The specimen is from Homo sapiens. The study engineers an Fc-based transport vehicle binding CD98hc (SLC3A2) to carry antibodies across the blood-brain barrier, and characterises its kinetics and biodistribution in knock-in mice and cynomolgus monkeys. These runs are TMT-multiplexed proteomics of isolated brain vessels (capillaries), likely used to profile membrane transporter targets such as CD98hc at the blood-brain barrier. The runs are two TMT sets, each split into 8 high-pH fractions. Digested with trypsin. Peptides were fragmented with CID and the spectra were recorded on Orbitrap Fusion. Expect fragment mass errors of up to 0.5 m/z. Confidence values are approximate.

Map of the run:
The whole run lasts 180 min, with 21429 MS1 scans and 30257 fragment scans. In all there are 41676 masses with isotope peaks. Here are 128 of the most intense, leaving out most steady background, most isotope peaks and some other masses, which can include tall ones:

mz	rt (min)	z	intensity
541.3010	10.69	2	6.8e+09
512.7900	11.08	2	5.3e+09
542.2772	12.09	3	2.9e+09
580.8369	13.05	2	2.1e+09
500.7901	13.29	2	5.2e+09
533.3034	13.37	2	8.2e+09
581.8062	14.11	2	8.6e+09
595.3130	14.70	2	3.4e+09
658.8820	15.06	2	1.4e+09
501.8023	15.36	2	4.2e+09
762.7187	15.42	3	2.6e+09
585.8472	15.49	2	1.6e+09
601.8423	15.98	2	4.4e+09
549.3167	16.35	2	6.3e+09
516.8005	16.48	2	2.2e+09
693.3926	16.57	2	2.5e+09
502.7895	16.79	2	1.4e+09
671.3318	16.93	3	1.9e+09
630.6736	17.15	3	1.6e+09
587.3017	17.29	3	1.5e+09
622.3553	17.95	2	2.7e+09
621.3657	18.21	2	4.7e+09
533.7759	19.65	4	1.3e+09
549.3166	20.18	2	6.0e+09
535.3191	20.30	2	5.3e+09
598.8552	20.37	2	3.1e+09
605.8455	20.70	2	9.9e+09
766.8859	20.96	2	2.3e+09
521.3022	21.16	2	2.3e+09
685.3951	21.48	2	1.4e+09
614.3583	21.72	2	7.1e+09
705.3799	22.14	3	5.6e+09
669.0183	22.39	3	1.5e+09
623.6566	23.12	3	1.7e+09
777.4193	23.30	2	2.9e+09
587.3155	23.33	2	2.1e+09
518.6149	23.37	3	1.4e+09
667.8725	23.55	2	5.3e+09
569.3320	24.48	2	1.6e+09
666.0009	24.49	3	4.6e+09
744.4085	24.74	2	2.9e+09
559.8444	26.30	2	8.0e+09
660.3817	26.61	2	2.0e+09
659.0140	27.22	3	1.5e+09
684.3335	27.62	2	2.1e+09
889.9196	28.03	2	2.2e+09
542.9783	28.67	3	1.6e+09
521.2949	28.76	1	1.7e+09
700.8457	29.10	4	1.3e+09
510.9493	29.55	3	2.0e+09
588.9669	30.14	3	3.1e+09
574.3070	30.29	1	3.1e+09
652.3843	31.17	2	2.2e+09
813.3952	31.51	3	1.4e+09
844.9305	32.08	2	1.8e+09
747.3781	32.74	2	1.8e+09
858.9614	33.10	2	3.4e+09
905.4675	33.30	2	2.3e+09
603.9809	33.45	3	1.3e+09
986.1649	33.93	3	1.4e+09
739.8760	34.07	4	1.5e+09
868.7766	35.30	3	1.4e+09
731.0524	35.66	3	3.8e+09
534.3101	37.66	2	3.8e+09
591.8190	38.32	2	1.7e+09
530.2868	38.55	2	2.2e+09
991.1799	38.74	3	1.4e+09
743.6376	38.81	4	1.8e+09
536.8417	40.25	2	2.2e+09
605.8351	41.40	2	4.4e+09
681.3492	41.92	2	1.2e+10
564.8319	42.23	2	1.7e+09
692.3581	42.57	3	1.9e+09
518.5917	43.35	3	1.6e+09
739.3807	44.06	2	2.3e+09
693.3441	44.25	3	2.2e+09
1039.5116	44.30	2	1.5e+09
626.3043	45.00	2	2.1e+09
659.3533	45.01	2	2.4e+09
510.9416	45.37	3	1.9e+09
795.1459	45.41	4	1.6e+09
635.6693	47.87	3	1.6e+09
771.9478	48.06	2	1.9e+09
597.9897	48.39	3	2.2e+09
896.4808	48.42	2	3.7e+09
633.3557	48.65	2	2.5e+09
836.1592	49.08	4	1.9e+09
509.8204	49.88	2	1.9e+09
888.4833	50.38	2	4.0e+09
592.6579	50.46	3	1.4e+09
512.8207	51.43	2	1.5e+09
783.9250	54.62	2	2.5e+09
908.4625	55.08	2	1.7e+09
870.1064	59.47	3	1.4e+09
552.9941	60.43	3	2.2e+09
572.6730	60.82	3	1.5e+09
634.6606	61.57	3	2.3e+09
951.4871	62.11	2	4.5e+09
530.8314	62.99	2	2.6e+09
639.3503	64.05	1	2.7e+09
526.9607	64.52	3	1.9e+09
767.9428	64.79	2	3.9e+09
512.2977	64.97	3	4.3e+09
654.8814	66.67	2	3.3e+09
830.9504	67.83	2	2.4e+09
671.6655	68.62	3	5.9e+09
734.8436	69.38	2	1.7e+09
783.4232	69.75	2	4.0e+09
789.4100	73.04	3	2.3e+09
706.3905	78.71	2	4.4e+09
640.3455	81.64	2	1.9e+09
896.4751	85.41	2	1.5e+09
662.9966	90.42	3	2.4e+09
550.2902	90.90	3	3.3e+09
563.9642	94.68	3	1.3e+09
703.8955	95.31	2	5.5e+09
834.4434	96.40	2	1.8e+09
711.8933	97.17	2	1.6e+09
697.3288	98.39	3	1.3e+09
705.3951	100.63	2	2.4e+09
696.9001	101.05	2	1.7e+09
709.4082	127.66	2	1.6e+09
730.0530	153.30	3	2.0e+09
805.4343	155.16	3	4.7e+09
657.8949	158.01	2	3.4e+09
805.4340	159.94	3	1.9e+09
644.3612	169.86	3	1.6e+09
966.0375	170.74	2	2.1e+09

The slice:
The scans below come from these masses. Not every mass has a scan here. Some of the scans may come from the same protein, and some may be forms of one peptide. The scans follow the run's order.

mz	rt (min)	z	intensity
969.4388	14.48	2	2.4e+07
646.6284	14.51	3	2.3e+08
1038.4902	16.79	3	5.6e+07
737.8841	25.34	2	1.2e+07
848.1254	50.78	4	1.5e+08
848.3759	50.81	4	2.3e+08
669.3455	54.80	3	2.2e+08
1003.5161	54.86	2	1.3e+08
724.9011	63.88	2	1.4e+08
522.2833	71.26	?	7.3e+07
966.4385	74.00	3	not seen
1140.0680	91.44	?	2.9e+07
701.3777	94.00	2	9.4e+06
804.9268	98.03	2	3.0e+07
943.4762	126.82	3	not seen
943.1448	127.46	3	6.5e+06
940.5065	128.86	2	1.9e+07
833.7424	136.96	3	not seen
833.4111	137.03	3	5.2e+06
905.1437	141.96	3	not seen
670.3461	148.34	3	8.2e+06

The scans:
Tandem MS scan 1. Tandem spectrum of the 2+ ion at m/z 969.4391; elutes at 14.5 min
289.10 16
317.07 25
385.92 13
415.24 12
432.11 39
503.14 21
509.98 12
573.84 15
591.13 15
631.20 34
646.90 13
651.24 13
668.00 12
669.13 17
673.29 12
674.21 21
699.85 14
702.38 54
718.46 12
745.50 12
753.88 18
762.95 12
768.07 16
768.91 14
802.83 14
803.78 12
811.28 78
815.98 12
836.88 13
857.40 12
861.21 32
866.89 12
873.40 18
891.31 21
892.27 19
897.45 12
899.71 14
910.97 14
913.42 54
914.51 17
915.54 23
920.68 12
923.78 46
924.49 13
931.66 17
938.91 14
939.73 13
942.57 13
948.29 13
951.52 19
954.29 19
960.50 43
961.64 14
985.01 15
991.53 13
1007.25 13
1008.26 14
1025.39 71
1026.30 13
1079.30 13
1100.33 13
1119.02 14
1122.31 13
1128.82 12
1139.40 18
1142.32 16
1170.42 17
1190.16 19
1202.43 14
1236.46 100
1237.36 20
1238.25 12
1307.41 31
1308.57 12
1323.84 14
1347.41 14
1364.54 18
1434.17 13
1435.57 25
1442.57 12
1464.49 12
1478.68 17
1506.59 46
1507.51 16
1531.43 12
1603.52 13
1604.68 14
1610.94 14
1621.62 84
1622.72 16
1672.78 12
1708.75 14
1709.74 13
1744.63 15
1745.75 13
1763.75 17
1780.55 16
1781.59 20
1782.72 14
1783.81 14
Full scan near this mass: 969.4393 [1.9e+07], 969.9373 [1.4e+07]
Fragment ions:
ion	m/z
a1	289.10
b1 or y2-18	317.07
y3	432.11
y4	503.14
y6	631.20
b4	702.38
y13(2+)	762.95
y14(2+)	811.28
b6	913.42
b6 13C	914.51
precursor-18(2+)	960.50
y9	1025.39
y9 13C	1026.30
y10	1139.40
b8	1170.42
y11	1236.46
y11 13C	1237.36
b9	1307.41
b9 13C	1308.57
b10-17 or y12-17	1347.41
y12 or b10	1364.54
b11	1435.57
b12	1506.59
y14	1621.62
y14 13C	1622.72
b14	1763.75
Likeliest peptide: [TMT6plex]-SPC[Carbamidomethyl]QPNPC[Carbamidomethyl]HGAAPC[Carbamidomethyl]R
Chance of being right: 0.99
Protein: Agrin (AGRN, O00468)

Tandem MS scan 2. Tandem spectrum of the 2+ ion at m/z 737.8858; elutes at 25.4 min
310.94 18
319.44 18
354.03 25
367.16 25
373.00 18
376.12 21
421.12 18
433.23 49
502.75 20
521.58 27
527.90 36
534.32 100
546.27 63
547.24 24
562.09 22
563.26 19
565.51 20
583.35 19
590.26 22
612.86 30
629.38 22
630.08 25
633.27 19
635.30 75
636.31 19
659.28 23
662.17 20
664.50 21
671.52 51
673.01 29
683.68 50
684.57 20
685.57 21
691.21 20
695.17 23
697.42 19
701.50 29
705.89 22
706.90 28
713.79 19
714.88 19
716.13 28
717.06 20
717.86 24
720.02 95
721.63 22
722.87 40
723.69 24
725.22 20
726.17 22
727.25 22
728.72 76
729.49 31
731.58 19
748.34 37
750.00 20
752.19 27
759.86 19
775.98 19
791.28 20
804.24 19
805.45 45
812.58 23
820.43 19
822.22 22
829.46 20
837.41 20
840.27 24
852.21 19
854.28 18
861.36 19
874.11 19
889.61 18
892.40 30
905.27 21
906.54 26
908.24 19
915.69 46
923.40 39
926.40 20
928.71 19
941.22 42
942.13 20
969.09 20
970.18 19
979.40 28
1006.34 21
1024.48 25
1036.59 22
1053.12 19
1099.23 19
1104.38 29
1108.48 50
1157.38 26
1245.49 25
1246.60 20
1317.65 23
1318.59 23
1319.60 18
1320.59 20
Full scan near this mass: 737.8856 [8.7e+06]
Fragment ions:
ion	m/z
y1	376.12
b4-18	421.12
y2	433.23
y3	534.32
y11(2+)	612.86
y4	635.30
y4 13C	636.31
precursor-18(2+)	728.72
y5	748.34
y6	805.45
b9-18	822.22
b9	840.27
y7	892.40
b10-18	923.40
b10	941.22
b10 13C	942.13
y8	979.40
y9	1036.59
Likeliest peptide: YSTSGSSGLTTGK[TMT6plex]
Chance of being right: 0.99
Protein: MICOS complex subunit MIC60 (IMMT, Q16891)

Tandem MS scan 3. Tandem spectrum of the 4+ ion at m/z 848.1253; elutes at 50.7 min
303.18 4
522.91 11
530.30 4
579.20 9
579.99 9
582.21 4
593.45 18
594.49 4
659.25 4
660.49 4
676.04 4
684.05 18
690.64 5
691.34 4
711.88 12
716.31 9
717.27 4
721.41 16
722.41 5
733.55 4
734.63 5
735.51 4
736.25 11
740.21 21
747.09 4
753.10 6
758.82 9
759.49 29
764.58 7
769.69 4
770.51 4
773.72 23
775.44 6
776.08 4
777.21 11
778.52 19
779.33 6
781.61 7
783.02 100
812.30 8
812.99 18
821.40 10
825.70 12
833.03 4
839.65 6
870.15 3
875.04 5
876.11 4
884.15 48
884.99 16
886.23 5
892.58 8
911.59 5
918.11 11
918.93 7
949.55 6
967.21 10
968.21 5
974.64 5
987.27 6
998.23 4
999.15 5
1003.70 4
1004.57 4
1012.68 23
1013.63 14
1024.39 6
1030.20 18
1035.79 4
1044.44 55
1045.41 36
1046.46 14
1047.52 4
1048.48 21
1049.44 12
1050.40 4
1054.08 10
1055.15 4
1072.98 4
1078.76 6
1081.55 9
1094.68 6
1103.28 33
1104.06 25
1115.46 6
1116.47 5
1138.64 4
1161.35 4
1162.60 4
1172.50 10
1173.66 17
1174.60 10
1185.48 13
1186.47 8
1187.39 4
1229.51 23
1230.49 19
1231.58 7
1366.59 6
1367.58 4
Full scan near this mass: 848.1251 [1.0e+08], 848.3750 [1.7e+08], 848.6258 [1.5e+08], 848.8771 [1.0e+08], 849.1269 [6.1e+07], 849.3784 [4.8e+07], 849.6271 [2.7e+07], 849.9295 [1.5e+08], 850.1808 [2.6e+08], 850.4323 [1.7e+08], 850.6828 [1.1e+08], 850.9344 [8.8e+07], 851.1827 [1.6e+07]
Fragment ions:
ion	m/z
y3	303.18
y9(2+)	522.91
b4	530.30
b10(2+)	593.45
y6	659.25
y13(2+)	684.05
b6	716.31
b6 13C	717.27
b19(3+)	740.21
b13(2+)	778.52
b21(3+)	783.02
y15(2+)	812.30
b15(2+)	884.15
y17(2+)	918.11
y18(2+)	974.64
b17(2+)	1012.68
y9	1044.44
y9 13C	1045.41
b9	1048.48
b9 13C	1049.44
y20(2+)	1103.28
y10	1115.46
y11	1172.50
b21(2+)	1173.66
b10	1185.48
b10 13C	1186.47
y12	1229.51
y12 13C	1230.49
y13	1366.59
y13 13C	1367.58
Likeliest peptide: [TMT6plex]-GSGVGEC[Carbamidomethyl]GDHPC[Carbamidomethyl]LPNPC[Carbamidomethyl]HGGAPC[Carbamidomethyl]QNLEAGR
Chance of being right: 0.99
Protein: Agrin (AGRN, O00468)

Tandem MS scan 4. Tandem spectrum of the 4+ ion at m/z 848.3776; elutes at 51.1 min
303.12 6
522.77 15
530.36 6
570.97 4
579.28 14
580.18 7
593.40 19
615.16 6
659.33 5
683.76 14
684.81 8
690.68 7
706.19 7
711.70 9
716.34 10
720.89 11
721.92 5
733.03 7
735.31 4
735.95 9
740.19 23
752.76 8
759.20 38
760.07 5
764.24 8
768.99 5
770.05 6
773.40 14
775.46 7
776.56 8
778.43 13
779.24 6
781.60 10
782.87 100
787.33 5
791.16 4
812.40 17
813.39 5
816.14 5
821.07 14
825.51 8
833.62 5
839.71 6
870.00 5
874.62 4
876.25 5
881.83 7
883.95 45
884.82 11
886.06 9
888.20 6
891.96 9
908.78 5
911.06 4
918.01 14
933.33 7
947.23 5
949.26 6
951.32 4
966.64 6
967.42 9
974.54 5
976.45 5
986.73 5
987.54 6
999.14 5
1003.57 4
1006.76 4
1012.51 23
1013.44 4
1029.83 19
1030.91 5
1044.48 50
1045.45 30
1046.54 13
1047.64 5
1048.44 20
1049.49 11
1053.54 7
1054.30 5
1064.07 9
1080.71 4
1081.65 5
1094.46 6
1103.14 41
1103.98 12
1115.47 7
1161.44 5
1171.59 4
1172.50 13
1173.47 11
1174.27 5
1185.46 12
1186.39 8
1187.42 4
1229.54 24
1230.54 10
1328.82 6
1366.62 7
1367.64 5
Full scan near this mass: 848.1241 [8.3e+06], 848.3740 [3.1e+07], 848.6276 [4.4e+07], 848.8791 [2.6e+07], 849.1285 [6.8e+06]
Fragment ions:
ion	m/z
y3	303.12
y9(2+)	522.77
b4	530.36
b10(2+)	593.40
y6	659.33
y13(2+)	683.76
b6	716.34
y20(3+)	735.95
b19(3+)	740.19
b20(3+)	759.20
b13(2+)	778.43
y21(3+)	781.60
b21(3+)	782.87
y7	787.33
y15(2+)	812.40
b15(2+)	883.95
y17(2+)	918.01
b8	933.33
y18(2+)	974.54
b17(2+)	1012.51
y9	1044.48
y9 13C	1045.45
b9	1048.44
b9 13C	1049.49
y20(2+)	1103.14
y10	1115.47
y21(2+)	1171.59
y11	1172.50
b10	1185.46
b10 13C	1186.39
y12	1229.54
y12 13C	1230.54
y13	1366.62
y13 13C	1367.64
Likeliest peptide: [TMT6plex]-GSGVGEC[Carbamidomethyl]GDHPC[Carbamidomethyl]LPNPC[Carbamidomethyl]HGGAPC[Carbamidomethyl]QNLEAGR via the M+1 peak
Chance of being right: 0.90
Protein: Agrin (AGRN, O00468)

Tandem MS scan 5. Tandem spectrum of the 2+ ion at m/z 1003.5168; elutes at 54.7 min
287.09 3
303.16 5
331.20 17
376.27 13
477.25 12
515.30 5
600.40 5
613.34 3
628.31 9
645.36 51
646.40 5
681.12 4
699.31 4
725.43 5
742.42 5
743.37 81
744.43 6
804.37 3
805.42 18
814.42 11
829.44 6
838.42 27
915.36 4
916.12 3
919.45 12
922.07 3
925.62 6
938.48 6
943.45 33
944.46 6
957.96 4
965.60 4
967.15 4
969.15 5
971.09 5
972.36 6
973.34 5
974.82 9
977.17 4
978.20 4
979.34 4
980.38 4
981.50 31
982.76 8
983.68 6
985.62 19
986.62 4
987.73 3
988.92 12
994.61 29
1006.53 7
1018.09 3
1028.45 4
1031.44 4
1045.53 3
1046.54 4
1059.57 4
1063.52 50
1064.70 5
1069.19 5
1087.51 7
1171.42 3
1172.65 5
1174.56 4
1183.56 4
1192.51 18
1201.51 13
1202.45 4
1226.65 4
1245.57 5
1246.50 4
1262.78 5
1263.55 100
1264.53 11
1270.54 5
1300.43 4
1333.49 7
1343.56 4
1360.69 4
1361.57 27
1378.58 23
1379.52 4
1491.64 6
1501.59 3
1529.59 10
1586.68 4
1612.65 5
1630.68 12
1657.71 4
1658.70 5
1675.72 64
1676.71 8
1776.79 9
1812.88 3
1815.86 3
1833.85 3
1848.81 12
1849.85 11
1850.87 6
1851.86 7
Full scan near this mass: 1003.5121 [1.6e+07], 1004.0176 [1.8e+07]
Fragment ions:
ion	m/z
a1	303.16
b1	331.20
y1	376.27
y2	477.25
b3	515.30
a4	600.40
b4	628.31
y4	645.36
y4 13C	646.40
b5-18	725.43
b5	743.37
b5 13C	744.43
y5	805.42
b6	814.42
y14(2+)	838.42
y6	919.45
b7	943.45
b7 13C	944.46
precursor-18(2+)	994.61
y7	1006.53
y8-18	1045.53
y8-17	1046.54
y8	1063.52
y8 13C	1064.70
b9	1087.51
y9-18	1174.56
b10-18	1183.56
y9	1192.51
b10	1201.51
b10 13C	1202.45
y10-18	1245.57
y10	1263.55
y10 13C	1264.53
b11-18	1343.56
y11-18	1360.69
b11	1361.57
y11	1378.58
y11 13C	1379.52
y12	1491.64
b13	1529.59
b14-18	1612.65
b14	1630.68
y14-18	1657.71
y14-17	1658.70
y14	1675.72
y14 13C	1676.71
Likeliest peptide: [TMT6plex]-TPSLDAEGSNC[Carbamidomethyl]PATK[TMT6plex]
Chance of being right: 0.99
Protein: Agrin (AGRN, O00468)

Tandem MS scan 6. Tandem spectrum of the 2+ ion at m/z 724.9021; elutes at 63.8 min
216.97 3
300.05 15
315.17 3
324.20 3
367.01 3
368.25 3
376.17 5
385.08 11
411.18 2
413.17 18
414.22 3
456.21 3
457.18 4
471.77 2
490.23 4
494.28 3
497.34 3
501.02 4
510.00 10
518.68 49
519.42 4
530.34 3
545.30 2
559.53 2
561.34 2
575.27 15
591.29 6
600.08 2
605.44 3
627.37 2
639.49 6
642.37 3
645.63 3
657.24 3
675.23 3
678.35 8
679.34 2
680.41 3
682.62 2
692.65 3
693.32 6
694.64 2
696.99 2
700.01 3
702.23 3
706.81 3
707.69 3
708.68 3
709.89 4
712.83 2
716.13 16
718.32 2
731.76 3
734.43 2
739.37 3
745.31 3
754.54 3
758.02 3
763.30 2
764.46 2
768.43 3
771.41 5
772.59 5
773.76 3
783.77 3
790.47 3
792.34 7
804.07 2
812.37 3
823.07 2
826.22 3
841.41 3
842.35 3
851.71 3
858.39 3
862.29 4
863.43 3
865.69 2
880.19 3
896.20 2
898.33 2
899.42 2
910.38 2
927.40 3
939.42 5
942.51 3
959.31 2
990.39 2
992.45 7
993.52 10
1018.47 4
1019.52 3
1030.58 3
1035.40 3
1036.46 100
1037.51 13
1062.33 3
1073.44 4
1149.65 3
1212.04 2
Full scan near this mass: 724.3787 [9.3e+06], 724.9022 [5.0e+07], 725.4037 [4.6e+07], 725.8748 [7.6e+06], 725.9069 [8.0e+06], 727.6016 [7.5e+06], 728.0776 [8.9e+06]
Fragment ions:
ion	m/z
b3	300.05
y1	376.17
a4	385.08
b4	413.17
b4 13C	414.22
y2	490.23
y7(2+)	518.68
y8(2+)	575.27
y3	591.29
b6	657.24
y4	678.35
y4 13C	679.34
precursor-18(2+)	716.13
b7	771.41
y5	792.34
b8-17	841.41
b8	858.39
y6	939.42
b9	959.31
y7-18	1018.47
y7	1036.46
y7 13C	1037.51
b10	1073.44
y8	1149.65
Likeliest peptide: VAEIPFNSTNK[TMT6plex]
Chance of being right: 0.99
Protein: Sodium/potassium-transporting ATPase subunit alpha-2 (ATP1A2, P50993) (or a close relative)

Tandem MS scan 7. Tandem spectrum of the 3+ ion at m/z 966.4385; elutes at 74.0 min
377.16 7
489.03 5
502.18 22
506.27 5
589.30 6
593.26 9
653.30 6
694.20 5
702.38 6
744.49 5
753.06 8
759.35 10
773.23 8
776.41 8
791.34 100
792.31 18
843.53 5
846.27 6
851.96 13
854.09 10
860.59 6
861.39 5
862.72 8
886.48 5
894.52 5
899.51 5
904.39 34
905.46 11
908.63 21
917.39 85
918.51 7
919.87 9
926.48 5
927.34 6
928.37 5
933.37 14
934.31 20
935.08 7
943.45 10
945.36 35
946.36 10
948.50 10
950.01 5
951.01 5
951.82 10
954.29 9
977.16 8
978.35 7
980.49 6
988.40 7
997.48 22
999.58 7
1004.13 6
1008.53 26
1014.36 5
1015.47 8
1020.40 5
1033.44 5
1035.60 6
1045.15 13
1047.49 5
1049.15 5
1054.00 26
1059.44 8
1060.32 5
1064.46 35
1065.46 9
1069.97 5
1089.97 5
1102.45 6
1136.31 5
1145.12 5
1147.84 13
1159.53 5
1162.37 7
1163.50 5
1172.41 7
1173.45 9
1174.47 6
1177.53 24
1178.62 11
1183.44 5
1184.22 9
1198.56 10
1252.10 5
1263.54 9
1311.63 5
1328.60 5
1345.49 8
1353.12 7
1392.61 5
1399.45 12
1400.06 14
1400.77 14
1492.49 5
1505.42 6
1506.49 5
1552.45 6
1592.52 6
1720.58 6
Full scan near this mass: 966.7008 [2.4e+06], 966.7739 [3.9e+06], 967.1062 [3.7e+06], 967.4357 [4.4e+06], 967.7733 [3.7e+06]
Fragment ions:
ion	m/z
y3	377.16
b3	502.18
y4	506.27
y10(2+)	589.30
y5	593.26
y11(2+)	653.30
y6	694.20
b5	759.35
y7-18	773.23
y7	791.34
y7 13C	792.31
b6	846.27
b14-18(2+)	851.96
y8-18	886.48
y8	904.39
y8 13C	905.46
b15(2+)	917.39
y16(2+)	919.87
b7	945.36
b7 13C	946.36
b16-18(2+)	988.40
b16(2+)	997.48
b17-18(2+)	1045.15
b17(2+)	1054.00
b8	1059.44
b8 13C	1060.32
y9	1064.46
y9 13C	1065.46
y19(2+)	1069.97
b18(2+)	1102.45
y10-18	1159.53
b9	1173.45
b9 13C	1174.47
y10	1177.53
y10 13C	1178.62
y21(2+)	1198.56
b22(2+)	1311.63
b11-17	1328.60
b11	1345.49
y12	1392.61
b13	1592.52
b14	1720.58
Likeliest peptide: [TMT6plex]-GTNPC[Carbamidomethyl]SVNNGDC[Carbamidomethyl]SQLC[Carbamidomethyl]LPTSETTR
Chance of being right: 0.99
Protein: Prolow-density lipoprotein receptor-related protein 1 (LRP1, Q07954)

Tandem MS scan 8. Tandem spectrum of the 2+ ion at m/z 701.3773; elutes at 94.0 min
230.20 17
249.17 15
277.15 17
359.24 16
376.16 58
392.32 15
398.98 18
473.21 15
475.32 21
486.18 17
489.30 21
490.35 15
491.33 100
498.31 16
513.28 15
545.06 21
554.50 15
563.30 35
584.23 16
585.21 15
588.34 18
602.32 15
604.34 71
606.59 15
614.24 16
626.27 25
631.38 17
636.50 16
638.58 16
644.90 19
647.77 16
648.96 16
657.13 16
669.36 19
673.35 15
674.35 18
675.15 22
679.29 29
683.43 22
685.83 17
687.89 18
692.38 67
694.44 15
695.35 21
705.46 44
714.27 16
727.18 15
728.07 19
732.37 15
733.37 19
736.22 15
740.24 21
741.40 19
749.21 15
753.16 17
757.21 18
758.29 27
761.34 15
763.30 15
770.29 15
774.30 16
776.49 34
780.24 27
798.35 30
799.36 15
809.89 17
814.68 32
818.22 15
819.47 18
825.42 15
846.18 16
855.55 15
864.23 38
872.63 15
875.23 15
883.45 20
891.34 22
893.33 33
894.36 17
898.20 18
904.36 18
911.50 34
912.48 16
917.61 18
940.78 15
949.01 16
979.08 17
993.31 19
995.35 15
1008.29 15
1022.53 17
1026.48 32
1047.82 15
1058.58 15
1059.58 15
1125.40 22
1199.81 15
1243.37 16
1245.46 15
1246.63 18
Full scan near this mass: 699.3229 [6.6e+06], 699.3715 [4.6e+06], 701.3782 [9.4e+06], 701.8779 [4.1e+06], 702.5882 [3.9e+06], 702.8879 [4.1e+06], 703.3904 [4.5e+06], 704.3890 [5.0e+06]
Fragment ions:
ion	m/z
a2	249.17
b2	277.15
y1-17	359.24
y1	376.16
y2	491.33
y8(2+)	563.30
y3	604.34
b5	626.27
b6-18	679.29
precursor-18(2+)	692.38
y4	705.46
y5	776.49
b7	798.35
b7 13C	799.36
b8	911.50
b8 13C	912.48
b9	1026.48
Likeliest peptide: LYFSDATLDK[TMT6plex]
Chance of being right: 0.99
Protein: Prolow-density lipoprotein receptor-related protein 1 (LRP1, Q07954)

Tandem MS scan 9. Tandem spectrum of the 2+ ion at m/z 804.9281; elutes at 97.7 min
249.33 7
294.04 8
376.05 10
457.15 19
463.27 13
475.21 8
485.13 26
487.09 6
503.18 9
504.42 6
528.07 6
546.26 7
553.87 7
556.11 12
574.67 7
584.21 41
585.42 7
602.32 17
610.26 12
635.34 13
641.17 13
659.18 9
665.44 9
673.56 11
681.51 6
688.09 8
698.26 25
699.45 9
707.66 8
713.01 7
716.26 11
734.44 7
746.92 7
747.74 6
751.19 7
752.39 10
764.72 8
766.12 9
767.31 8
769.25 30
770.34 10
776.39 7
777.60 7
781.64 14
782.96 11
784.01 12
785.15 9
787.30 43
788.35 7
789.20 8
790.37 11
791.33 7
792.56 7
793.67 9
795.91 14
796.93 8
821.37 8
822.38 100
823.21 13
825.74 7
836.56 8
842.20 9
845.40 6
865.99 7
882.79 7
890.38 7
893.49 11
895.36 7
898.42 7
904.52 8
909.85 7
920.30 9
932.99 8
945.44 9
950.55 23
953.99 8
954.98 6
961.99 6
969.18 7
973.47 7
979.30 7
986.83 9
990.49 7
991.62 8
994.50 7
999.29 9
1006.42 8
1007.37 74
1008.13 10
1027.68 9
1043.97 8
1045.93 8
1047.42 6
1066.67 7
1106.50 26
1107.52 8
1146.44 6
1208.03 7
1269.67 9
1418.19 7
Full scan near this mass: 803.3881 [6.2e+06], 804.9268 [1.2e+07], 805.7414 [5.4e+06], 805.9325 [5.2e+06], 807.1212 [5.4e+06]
Fragment ions:
ion	m/z
y1	376.05
y2	463.27
a4	475.21
b4-18	485.13
b4	503.18
y9(2+)	553.87
b5-18	584.21
b5	602.32
y3	610.26
y10(2+)	635.34
b6-18	641.17
b6	659.18
b7-18	698.26
b7-18 13C	699.45
b7	716.26
b8-18	769.25
b8-18 13C	770.34
b8	787.30
b8 13C	788.35
precursor-18(2+)	795.91
y5	822.38
y5 13C	823.21
y6	893.49
y7	950.55
y8-17	990.49
b10	999.29
y8	1007.37
y9	1106.50
y9 13C	1107.52
b11	1146.44
y10	1269.67
Likeliest peptide: EPLYVGGAPDFSK[TMT6plex]
Chance of being right: 0.99
Protein: Agrin (AGRN, O00468)

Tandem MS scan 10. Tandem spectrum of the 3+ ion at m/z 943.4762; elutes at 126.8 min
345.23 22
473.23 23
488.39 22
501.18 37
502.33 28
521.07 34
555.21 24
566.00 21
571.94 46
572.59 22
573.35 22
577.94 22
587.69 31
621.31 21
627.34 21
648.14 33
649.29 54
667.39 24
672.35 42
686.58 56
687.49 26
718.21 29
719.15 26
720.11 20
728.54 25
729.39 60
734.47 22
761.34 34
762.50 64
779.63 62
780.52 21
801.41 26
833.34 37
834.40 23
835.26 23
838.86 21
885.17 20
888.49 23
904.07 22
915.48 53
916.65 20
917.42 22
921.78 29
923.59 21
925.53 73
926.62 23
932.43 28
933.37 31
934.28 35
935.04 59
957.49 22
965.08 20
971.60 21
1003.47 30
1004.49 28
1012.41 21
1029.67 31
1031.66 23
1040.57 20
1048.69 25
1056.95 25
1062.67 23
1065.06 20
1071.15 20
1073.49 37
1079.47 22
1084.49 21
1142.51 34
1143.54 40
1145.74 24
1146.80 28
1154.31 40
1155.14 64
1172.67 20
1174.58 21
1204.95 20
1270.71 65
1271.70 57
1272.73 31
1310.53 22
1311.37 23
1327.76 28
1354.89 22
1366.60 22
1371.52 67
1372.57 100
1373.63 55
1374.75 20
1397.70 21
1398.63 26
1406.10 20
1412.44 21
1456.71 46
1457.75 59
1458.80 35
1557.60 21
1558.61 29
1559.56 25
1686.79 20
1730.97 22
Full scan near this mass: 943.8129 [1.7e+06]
Fragment ions:
ion	m/z
y4	555.21
b3	573.35
b4	672.35
y12(2+)	686.58
y5	718.21
y13(2+)	779.63
y6	833.34
y6 13C	834.40
b6	915.48
b6 13C	916.65
y7	932.43
y16(2+)	957.49
y8	1003.47
b7	1029.67
y18(2+)	1079.47
b8	1142.51
b21(2+)	1327.76
y12	1371.52
b10	1457.75
b10 13C	1458.80
y13	1557.60
y14	1686.79
Likeliest peptide: [TMT6plex]-ETLVQDNIQ[Deamidated]WPTGLAVDYHNER
Chance of being right: 0.75
Lower-ranked matches: something else, 0.25
Protein: Prolow-density lipoprotein receptor-related protein 1 (LRP1, Q07954), if the peptide is right

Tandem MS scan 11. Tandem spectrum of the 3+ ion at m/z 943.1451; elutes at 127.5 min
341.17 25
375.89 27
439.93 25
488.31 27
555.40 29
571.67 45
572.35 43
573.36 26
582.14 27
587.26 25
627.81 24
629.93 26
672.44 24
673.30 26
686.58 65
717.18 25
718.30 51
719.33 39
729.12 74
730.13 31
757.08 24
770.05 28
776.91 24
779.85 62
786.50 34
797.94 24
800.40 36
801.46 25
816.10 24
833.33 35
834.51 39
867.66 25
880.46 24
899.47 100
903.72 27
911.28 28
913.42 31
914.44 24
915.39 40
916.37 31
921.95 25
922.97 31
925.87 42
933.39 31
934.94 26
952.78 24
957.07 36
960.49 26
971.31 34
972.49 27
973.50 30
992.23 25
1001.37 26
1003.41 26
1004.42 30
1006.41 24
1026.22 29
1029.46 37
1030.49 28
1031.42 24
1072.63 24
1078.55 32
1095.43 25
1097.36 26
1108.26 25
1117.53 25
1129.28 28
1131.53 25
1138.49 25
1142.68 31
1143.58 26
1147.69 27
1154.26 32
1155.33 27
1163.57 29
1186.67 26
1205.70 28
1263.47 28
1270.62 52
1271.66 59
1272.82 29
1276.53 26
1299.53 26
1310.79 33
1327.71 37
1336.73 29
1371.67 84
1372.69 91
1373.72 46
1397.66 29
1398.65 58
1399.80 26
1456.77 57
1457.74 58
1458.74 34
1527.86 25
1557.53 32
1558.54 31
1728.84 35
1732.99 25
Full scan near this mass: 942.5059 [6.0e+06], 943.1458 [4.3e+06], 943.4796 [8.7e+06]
Fragment ions:
ion	m/z
y10(2+)	587.26
b4	672.44
y12(2+)	686.58
y5	718.30
y13(2+)	779.85
b5	800.40
y6	833.33
b14(2+)	913.42
b6	915.39
y16(2+)	957.07
y8	1003.41
b7	1029.46
b7 13C	1030.49
y18(2+)	1078.55
b8	1142.68
b8 13C	1143.58
b19(2+)	1205.70
b9	1270.62
y12	1371.67
y12 13C	1372.69
b10	1456.77
b10 13C	1457.74
Likeliest peptide: [TMT6plex]-ETLVQDNIQWPTGLAVDYHNER
Chance of being right: 0.99
Protein: Prolow-density lipoprotein receptor-related protein 1 (LRP1, Q07954)

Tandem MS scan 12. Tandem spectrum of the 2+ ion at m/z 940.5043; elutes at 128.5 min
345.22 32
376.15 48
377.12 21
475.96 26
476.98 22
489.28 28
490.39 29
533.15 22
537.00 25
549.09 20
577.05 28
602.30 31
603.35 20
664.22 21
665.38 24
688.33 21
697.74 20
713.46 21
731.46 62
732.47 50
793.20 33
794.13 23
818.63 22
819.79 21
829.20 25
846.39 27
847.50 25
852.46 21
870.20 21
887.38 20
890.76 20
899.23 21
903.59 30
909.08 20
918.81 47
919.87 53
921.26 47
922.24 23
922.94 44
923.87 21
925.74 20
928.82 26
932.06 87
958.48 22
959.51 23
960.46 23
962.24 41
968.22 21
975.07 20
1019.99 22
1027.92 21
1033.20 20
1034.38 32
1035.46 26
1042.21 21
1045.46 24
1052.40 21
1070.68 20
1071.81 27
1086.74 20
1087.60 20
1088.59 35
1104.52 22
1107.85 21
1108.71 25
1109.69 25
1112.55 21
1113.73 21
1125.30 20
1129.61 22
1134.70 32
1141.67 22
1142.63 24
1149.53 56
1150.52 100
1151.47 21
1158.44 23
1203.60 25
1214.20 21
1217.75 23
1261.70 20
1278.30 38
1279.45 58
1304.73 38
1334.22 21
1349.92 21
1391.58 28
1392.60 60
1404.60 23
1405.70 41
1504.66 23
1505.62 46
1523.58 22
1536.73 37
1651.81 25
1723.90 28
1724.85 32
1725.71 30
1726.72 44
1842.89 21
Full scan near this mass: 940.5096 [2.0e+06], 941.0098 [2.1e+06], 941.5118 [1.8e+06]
Fragment ions:
ion	m/z
b1	345.22
y1	376.15
b2	475.96
y2	489.28
a3	549.09
b3	577.05
y3	602.30
b4	664.22
y4-18	713.46
y4	731.46
b5	793.20
y5	846.39
b6	921.26
b6 13C	922.24
y6	959.51
b7	1034.38
b7 13C	1035.46
y7	1087.60
b8	1149.53
b9	1278.30
b10	1391.58
y10	1404.60
b11	1504.66
Likeliest peptide: [TMT6plex]-DMTSEQLDEILK[TMT6plex]
Chance of being right: 0.99
Protein: Sodium/potassium-transporting ATPase subunit alpha-2 (ATP1A2, P50993)

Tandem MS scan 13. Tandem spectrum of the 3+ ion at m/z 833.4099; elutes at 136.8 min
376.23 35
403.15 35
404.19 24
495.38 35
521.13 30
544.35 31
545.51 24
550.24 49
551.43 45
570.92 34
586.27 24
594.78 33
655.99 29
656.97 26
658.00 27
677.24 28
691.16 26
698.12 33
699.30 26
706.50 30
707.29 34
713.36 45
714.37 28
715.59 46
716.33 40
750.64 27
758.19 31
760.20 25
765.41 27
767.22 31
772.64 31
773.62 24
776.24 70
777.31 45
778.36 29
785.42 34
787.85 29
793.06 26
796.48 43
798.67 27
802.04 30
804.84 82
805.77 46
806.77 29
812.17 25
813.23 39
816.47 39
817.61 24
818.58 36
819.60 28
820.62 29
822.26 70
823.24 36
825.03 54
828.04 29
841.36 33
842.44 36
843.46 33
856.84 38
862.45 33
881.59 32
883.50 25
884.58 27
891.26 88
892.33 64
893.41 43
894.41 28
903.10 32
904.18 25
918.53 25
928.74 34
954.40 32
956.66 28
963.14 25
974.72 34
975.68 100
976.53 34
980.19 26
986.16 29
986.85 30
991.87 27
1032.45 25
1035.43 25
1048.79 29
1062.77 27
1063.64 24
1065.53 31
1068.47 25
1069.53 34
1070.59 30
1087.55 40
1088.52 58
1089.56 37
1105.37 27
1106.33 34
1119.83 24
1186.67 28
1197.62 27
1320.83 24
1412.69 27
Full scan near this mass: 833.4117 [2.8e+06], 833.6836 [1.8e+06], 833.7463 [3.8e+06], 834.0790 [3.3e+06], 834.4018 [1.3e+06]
Fragment ions:
ion	m/z
y3	403.15
y4	550.24
b9(2+)	594.78
y10(2+)	655.99
b4	677.24
y11(2+)	706.50
y5	713.36
b11(2+)	716.33
b5	776.24
b5 13C	777.31
y13(2+)	804.84
y6	841.36
b14-18(2+)	884.58
b6	891.26
b6 13C	892.33
y7	954.40
b16(2+)	1048.79
y8	1068.47
b8	1087.55
b17(2+)	1105.37
Likeliest peptide: [TMT6plex]-DAC[Carbamidomethyl]TVDPVTNQNLQYFLDR
Chance of being right: 0.99
Protein: [Pyruvate dehydrogenase (acetyl-transferring)] kinase isozyme 4, mitochondrial (PDK4, Q16654)

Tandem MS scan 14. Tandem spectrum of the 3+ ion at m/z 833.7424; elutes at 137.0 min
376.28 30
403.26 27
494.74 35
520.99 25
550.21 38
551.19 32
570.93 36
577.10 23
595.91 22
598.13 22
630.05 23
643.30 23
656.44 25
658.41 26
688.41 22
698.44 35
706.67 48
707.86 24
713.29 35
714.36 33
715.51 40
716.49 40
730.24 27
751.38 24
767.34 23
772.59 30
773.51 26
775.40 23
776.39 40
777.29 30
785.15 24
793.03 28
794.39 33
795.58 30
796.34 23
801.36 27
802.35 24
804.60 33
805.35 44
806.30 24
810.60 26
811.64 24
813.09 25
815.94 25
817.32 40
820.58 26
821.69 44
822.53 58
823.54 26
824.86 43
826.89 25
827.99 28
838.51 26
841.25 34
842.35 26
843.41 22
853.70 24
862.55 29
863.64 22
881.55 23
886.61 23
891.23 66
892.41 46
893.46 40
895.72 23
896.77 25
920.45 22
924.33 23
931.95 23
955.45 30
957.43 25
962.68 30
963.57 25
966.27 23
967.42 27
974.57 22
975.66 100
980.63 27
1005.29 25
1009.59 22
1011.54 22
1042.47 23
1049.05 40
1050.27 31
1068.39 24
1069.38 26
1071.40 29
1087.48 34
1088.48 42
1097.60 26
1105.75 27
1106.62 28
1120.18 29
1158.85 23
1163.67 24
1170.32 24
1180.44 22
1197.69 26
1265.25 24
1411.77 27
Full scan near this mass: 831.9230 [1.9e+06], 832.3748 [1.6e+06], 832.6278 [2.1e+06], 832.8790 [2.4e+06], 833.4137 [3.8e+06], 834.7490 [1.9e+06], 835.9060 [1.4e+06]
Fragment ions:
ion	m/z
y3	403.26
y4	550.21
y10(2+)	656.44
y5	713.29
b5	776.39
y13(2+)	805.35
precursor-18(3+)	827.99
y6	842.35
y14(2+)	862.55
b6	891.23
b6 13C	892.41
y7	955.45
y16(2+)	962.68
b15(2+)	975.66
y17(2+)	1042.47
b16(2+)	1049.05
b8	1087.48
b17(2+)	1105.75
Likeliest peptide: [TMT6plex]-DAC[Carbamidomethyl]TVDPVTNQNLQ[Deamidated]YFLDR
Chance of being right: 0.40
Lower-ranked matches: [TMT6plex]-DAC[Carbamidomethyl]TVDPVTNQ[Deamidated]NLQYFLDR, 0.25; [TMT6plex]-DAC[Carbamidomethyl]TVDPVTNQN[Deamidated]LQYFLDR, 0.20
The doubt is over which residue is modified.
Protein: [Pyruvate dehydrogenase (acetyl-transferring)] kinase isozyme 4, mitochondrial (PDK4, Q16654)

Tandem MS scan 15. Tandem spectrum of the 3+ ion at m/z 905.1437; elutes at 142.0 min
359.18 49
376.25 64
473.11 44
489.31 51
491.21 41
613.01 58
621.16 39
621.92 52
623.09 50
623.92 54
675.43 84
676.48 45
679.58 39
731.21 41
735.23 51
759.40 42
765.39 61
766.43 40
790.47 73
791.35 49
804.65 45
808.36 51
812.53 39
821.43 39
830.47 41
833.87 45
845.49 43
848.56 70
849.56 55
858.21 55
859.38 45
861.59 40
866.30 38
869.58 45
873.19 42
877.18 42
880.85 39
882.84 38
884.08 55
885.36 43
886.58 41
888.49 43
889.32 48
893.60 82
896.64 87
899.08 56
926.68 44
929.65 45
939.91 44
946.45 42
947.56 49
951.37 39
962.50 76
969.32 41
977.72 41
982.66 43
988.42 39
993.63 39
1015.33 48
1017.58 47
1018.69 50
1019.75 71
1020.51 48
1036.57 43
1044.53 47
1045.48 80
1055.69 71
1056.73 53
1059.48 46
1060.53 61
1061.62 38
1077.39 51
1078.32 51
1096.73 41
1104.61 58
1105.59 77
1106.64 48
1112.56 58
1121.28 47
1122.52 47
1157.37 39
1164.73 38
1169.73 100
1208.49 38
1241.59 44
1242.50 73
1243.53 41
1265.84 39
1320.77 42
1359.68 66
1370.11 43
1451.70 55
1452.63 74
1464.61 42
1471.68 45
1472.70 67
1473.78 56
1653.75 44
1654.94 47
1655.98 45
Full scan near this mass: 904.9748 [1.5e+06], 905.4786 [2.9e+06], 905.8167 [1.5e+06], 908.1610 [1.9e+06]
Fragment ions:
ion	m/z
y1	376.25
y2	491.21
y4	675.43
y4 13C	676.48
y5	790.47
y13(2+)	884.08
b14(2+)	962.50
y7	1017.58
b16(2+)	1055.69
b7	1060.53
b7 13C	1061.62
y8	1104.61
y17(2+)	1121.28
b18(2+)	1169.73
y9	1241.59
b9	1359.68
b10	1472.70
b10 13C	1473.78
Likeliest peptide: [TMT6plex]-QDN[Deamidated]TEELWLLHSNIDAIDK[TMT6plex]
Chance of being right: 0.40
Lower-ranked matches: [TMT6plex]-Q[Deamidated]DNTEELWLLHSNIDAIDK[TMT6plex], 0.30; [TMT6plex]-QDNTEELWLLHSN[Deamidated]IDAIDK[TMT6plex], 0.10; [TMT6plex]-QDNTEELWLLHSNIDAIDK[TMT6plex] via the M+1 peak, 0.05
Protein: Myotubularin-related protein 9 (MTMR9, Q96QG7)

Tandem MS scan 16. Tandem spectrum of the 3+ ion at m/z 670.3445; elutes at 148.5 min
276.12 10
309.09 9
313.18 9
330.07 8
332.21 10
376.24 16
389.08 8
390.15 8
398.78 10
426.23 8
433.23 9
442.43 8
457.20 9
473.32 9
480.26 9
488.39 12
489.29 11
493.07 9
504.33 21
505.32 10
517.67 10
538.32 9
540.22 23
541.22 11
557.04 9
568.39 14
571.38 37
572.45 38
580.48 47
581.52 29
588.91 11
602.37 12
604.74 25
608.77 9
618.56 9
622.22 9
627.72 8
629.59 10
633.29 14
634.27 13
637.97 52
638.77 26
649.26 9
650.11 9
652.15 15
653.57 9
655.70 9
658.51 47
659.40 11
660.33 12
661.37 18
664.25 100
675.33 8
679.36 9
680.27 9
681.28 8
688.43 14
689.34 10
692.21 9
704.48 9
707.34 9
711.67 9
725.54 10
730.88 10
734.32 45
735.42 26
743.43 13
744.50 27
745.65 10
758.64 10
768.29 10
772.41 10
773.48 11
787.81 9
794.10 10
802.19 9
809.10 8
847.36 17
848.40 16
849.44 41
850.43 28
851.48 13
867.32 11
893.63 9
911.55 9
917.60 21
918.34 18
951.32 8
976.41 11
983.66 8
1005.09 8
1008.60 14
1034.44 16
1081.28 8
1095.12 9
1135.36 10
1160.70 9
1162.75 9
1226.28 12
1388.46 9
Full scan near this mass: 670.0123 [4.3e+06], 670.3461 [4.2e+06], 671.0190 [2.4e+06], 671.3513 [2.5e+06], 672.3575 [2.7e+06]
Fragment ions:
ion	m/z
y2	276.12
y8(2+)	488.39
y4	504.33
b2	540.22
b2 13C	541.22
y10-18(2+)	571.38
b8-18(2+)	572.45
y10(2+)	580.48
y5	633.29
b9(2+) or y11(2+)	637.97
precursor-18(3+)	664.25
b10(2+)	688.43
y6 or b4	734.32
y7	847.36
b5	849.44
b5 13C	850.43
b14(2+)	917.60
Likeliest peptide: [TMT6plex]-FYPPDPSQLTEDITR via the M+1 peak
Chance of being right: 0.80
Lower-ranked matches: [TMT6plex]-FYPPDPSQ[Deamidated]LTEDITR, 0.05; something else, 0.15
The 1 Da shift has two readings: isotope or deamidation.
Protein: Band 4.1-like protein 2 (EPB41L2, O43491)

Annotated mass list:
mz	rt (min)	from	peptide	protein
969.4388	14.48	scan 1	[TMT6plex]-SPC[Carbamidomethyl]QPNPC[Carbamidomethyl]HGAAPC[Carbamidomethyl]R	AGRN
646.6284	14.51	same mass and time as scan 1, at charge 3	[TMT6plex]-SPC[Carbamidomethyl]QPNPC[Carbamidomethyl]HGAAPC[Carbamidomethyl]R	AGRN
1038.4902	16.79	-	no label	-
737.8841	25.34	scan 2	YSTSGSSGLTTGK[TMT6plex]	IMMT
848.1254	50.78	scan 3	[TMT6plex]-GSGVGEC[Carbamidomethyl]GDHPC[Carbamidomethyl]LPNPC[Carbamidomethyl]HGGAPC[Carbamidomethyl]QNLEAGR	AGRN
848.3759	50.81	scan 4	[TMT6plex]-GSGVGEC[Carbamidomethyl]GDHPC[Carbamidomethyl]LPNPC[Carbamidomethyl]HGGAPC[Carbamidomethyl]QNLEAGR via the M+1 peak	AGRN
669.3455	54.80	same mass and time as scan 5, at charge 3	[TMT6plex]-TPSLDAEGSNC[Carbamidomethyl]PATK[TMT6plex]	AGRN
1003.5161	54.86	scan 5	[TMT6plex]-TPSLDAEGSNC[Carbamidomethyl]PATK[TMT6plex]	AGRN
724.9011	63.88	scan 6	VAEIPFNSTNK[TMT6plex]	ATP1A2 (or a close relative)
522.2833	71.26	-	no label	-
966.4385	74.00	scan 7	[TMT6plex]-GTNPC[Carbamidomethyl]SVNNGDC[Carbamidomethyl]SQLC[Carbamidomethyl]LPTSETTR	LRP1
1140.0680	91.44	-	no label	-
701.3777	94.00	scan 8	LYFSDATLDK[TMT6plex]	LRP1
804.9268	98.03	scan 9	EPLYVGGAPDFSK[TMT6plex]	AGRN
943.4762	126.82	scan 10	[TMT6plex]-ETLVQDNIQ[Deamidated]WPTGLAVDYHNER (uncertain)	LRP1, if the peptide is right
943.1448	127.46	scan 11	[TMT6plex]-ETLVQDNIQWPTGLAVDYHNER	LRP1
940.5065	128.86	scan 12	[TMT6plex]-DMTSEQLDEILK[TMT6plex]	ATP1A2
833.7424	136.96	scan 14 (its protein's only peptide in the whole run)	[TMT6plex]-DAC[Carbamidomethyl]TVDPVTNQNLQ[Deamidated]YFLDR (site uncertain)	PDK4 (rests on one peptide)
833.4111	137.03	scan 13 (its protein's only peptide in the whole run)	[TMT6plex]-DAC[Carbamidomethyl]TVDPVTNQNLQYFLDR	PDK4 (rests on one peptide)
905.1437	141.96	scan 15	[TMT6plex]-QDN[Deamidated]TEELWLLHSNIDAIDK[TMT6plex] (modification uncertain)	MTMR9
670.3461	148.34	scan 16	[TMT6plex]-FYPPDPSQLTEDITR via the M+1 peak (uncertain)	EPB41L2

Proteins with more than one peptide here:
- Scans 1, 3, 4, 5 and 9: 4 peptides of Agrin (AGRN, O00468). These scans cover residues 1118-1132, 1542-1571, 1590-1604 and 1765-1777 of its 2068 residues.
- Scans 6 and 12: 2 peptides of Sodium/potassium-transporting ATPase subunit alpha-2 (ATP1A2, P50993). These scans cover residues 475-485 and 669-680 of its 1020 residues. 1 of the peptides could also come from a close relative.
- Scans 7, 8 and 11: 3 peptides of Prolow-density lipoprotein receptor-related protein 1 (LRP1, Q07954). These scans cover residues 1846-1869, 2391-2400 and 4037-4058 of its 4544 residues. Scan 10 may belong here too.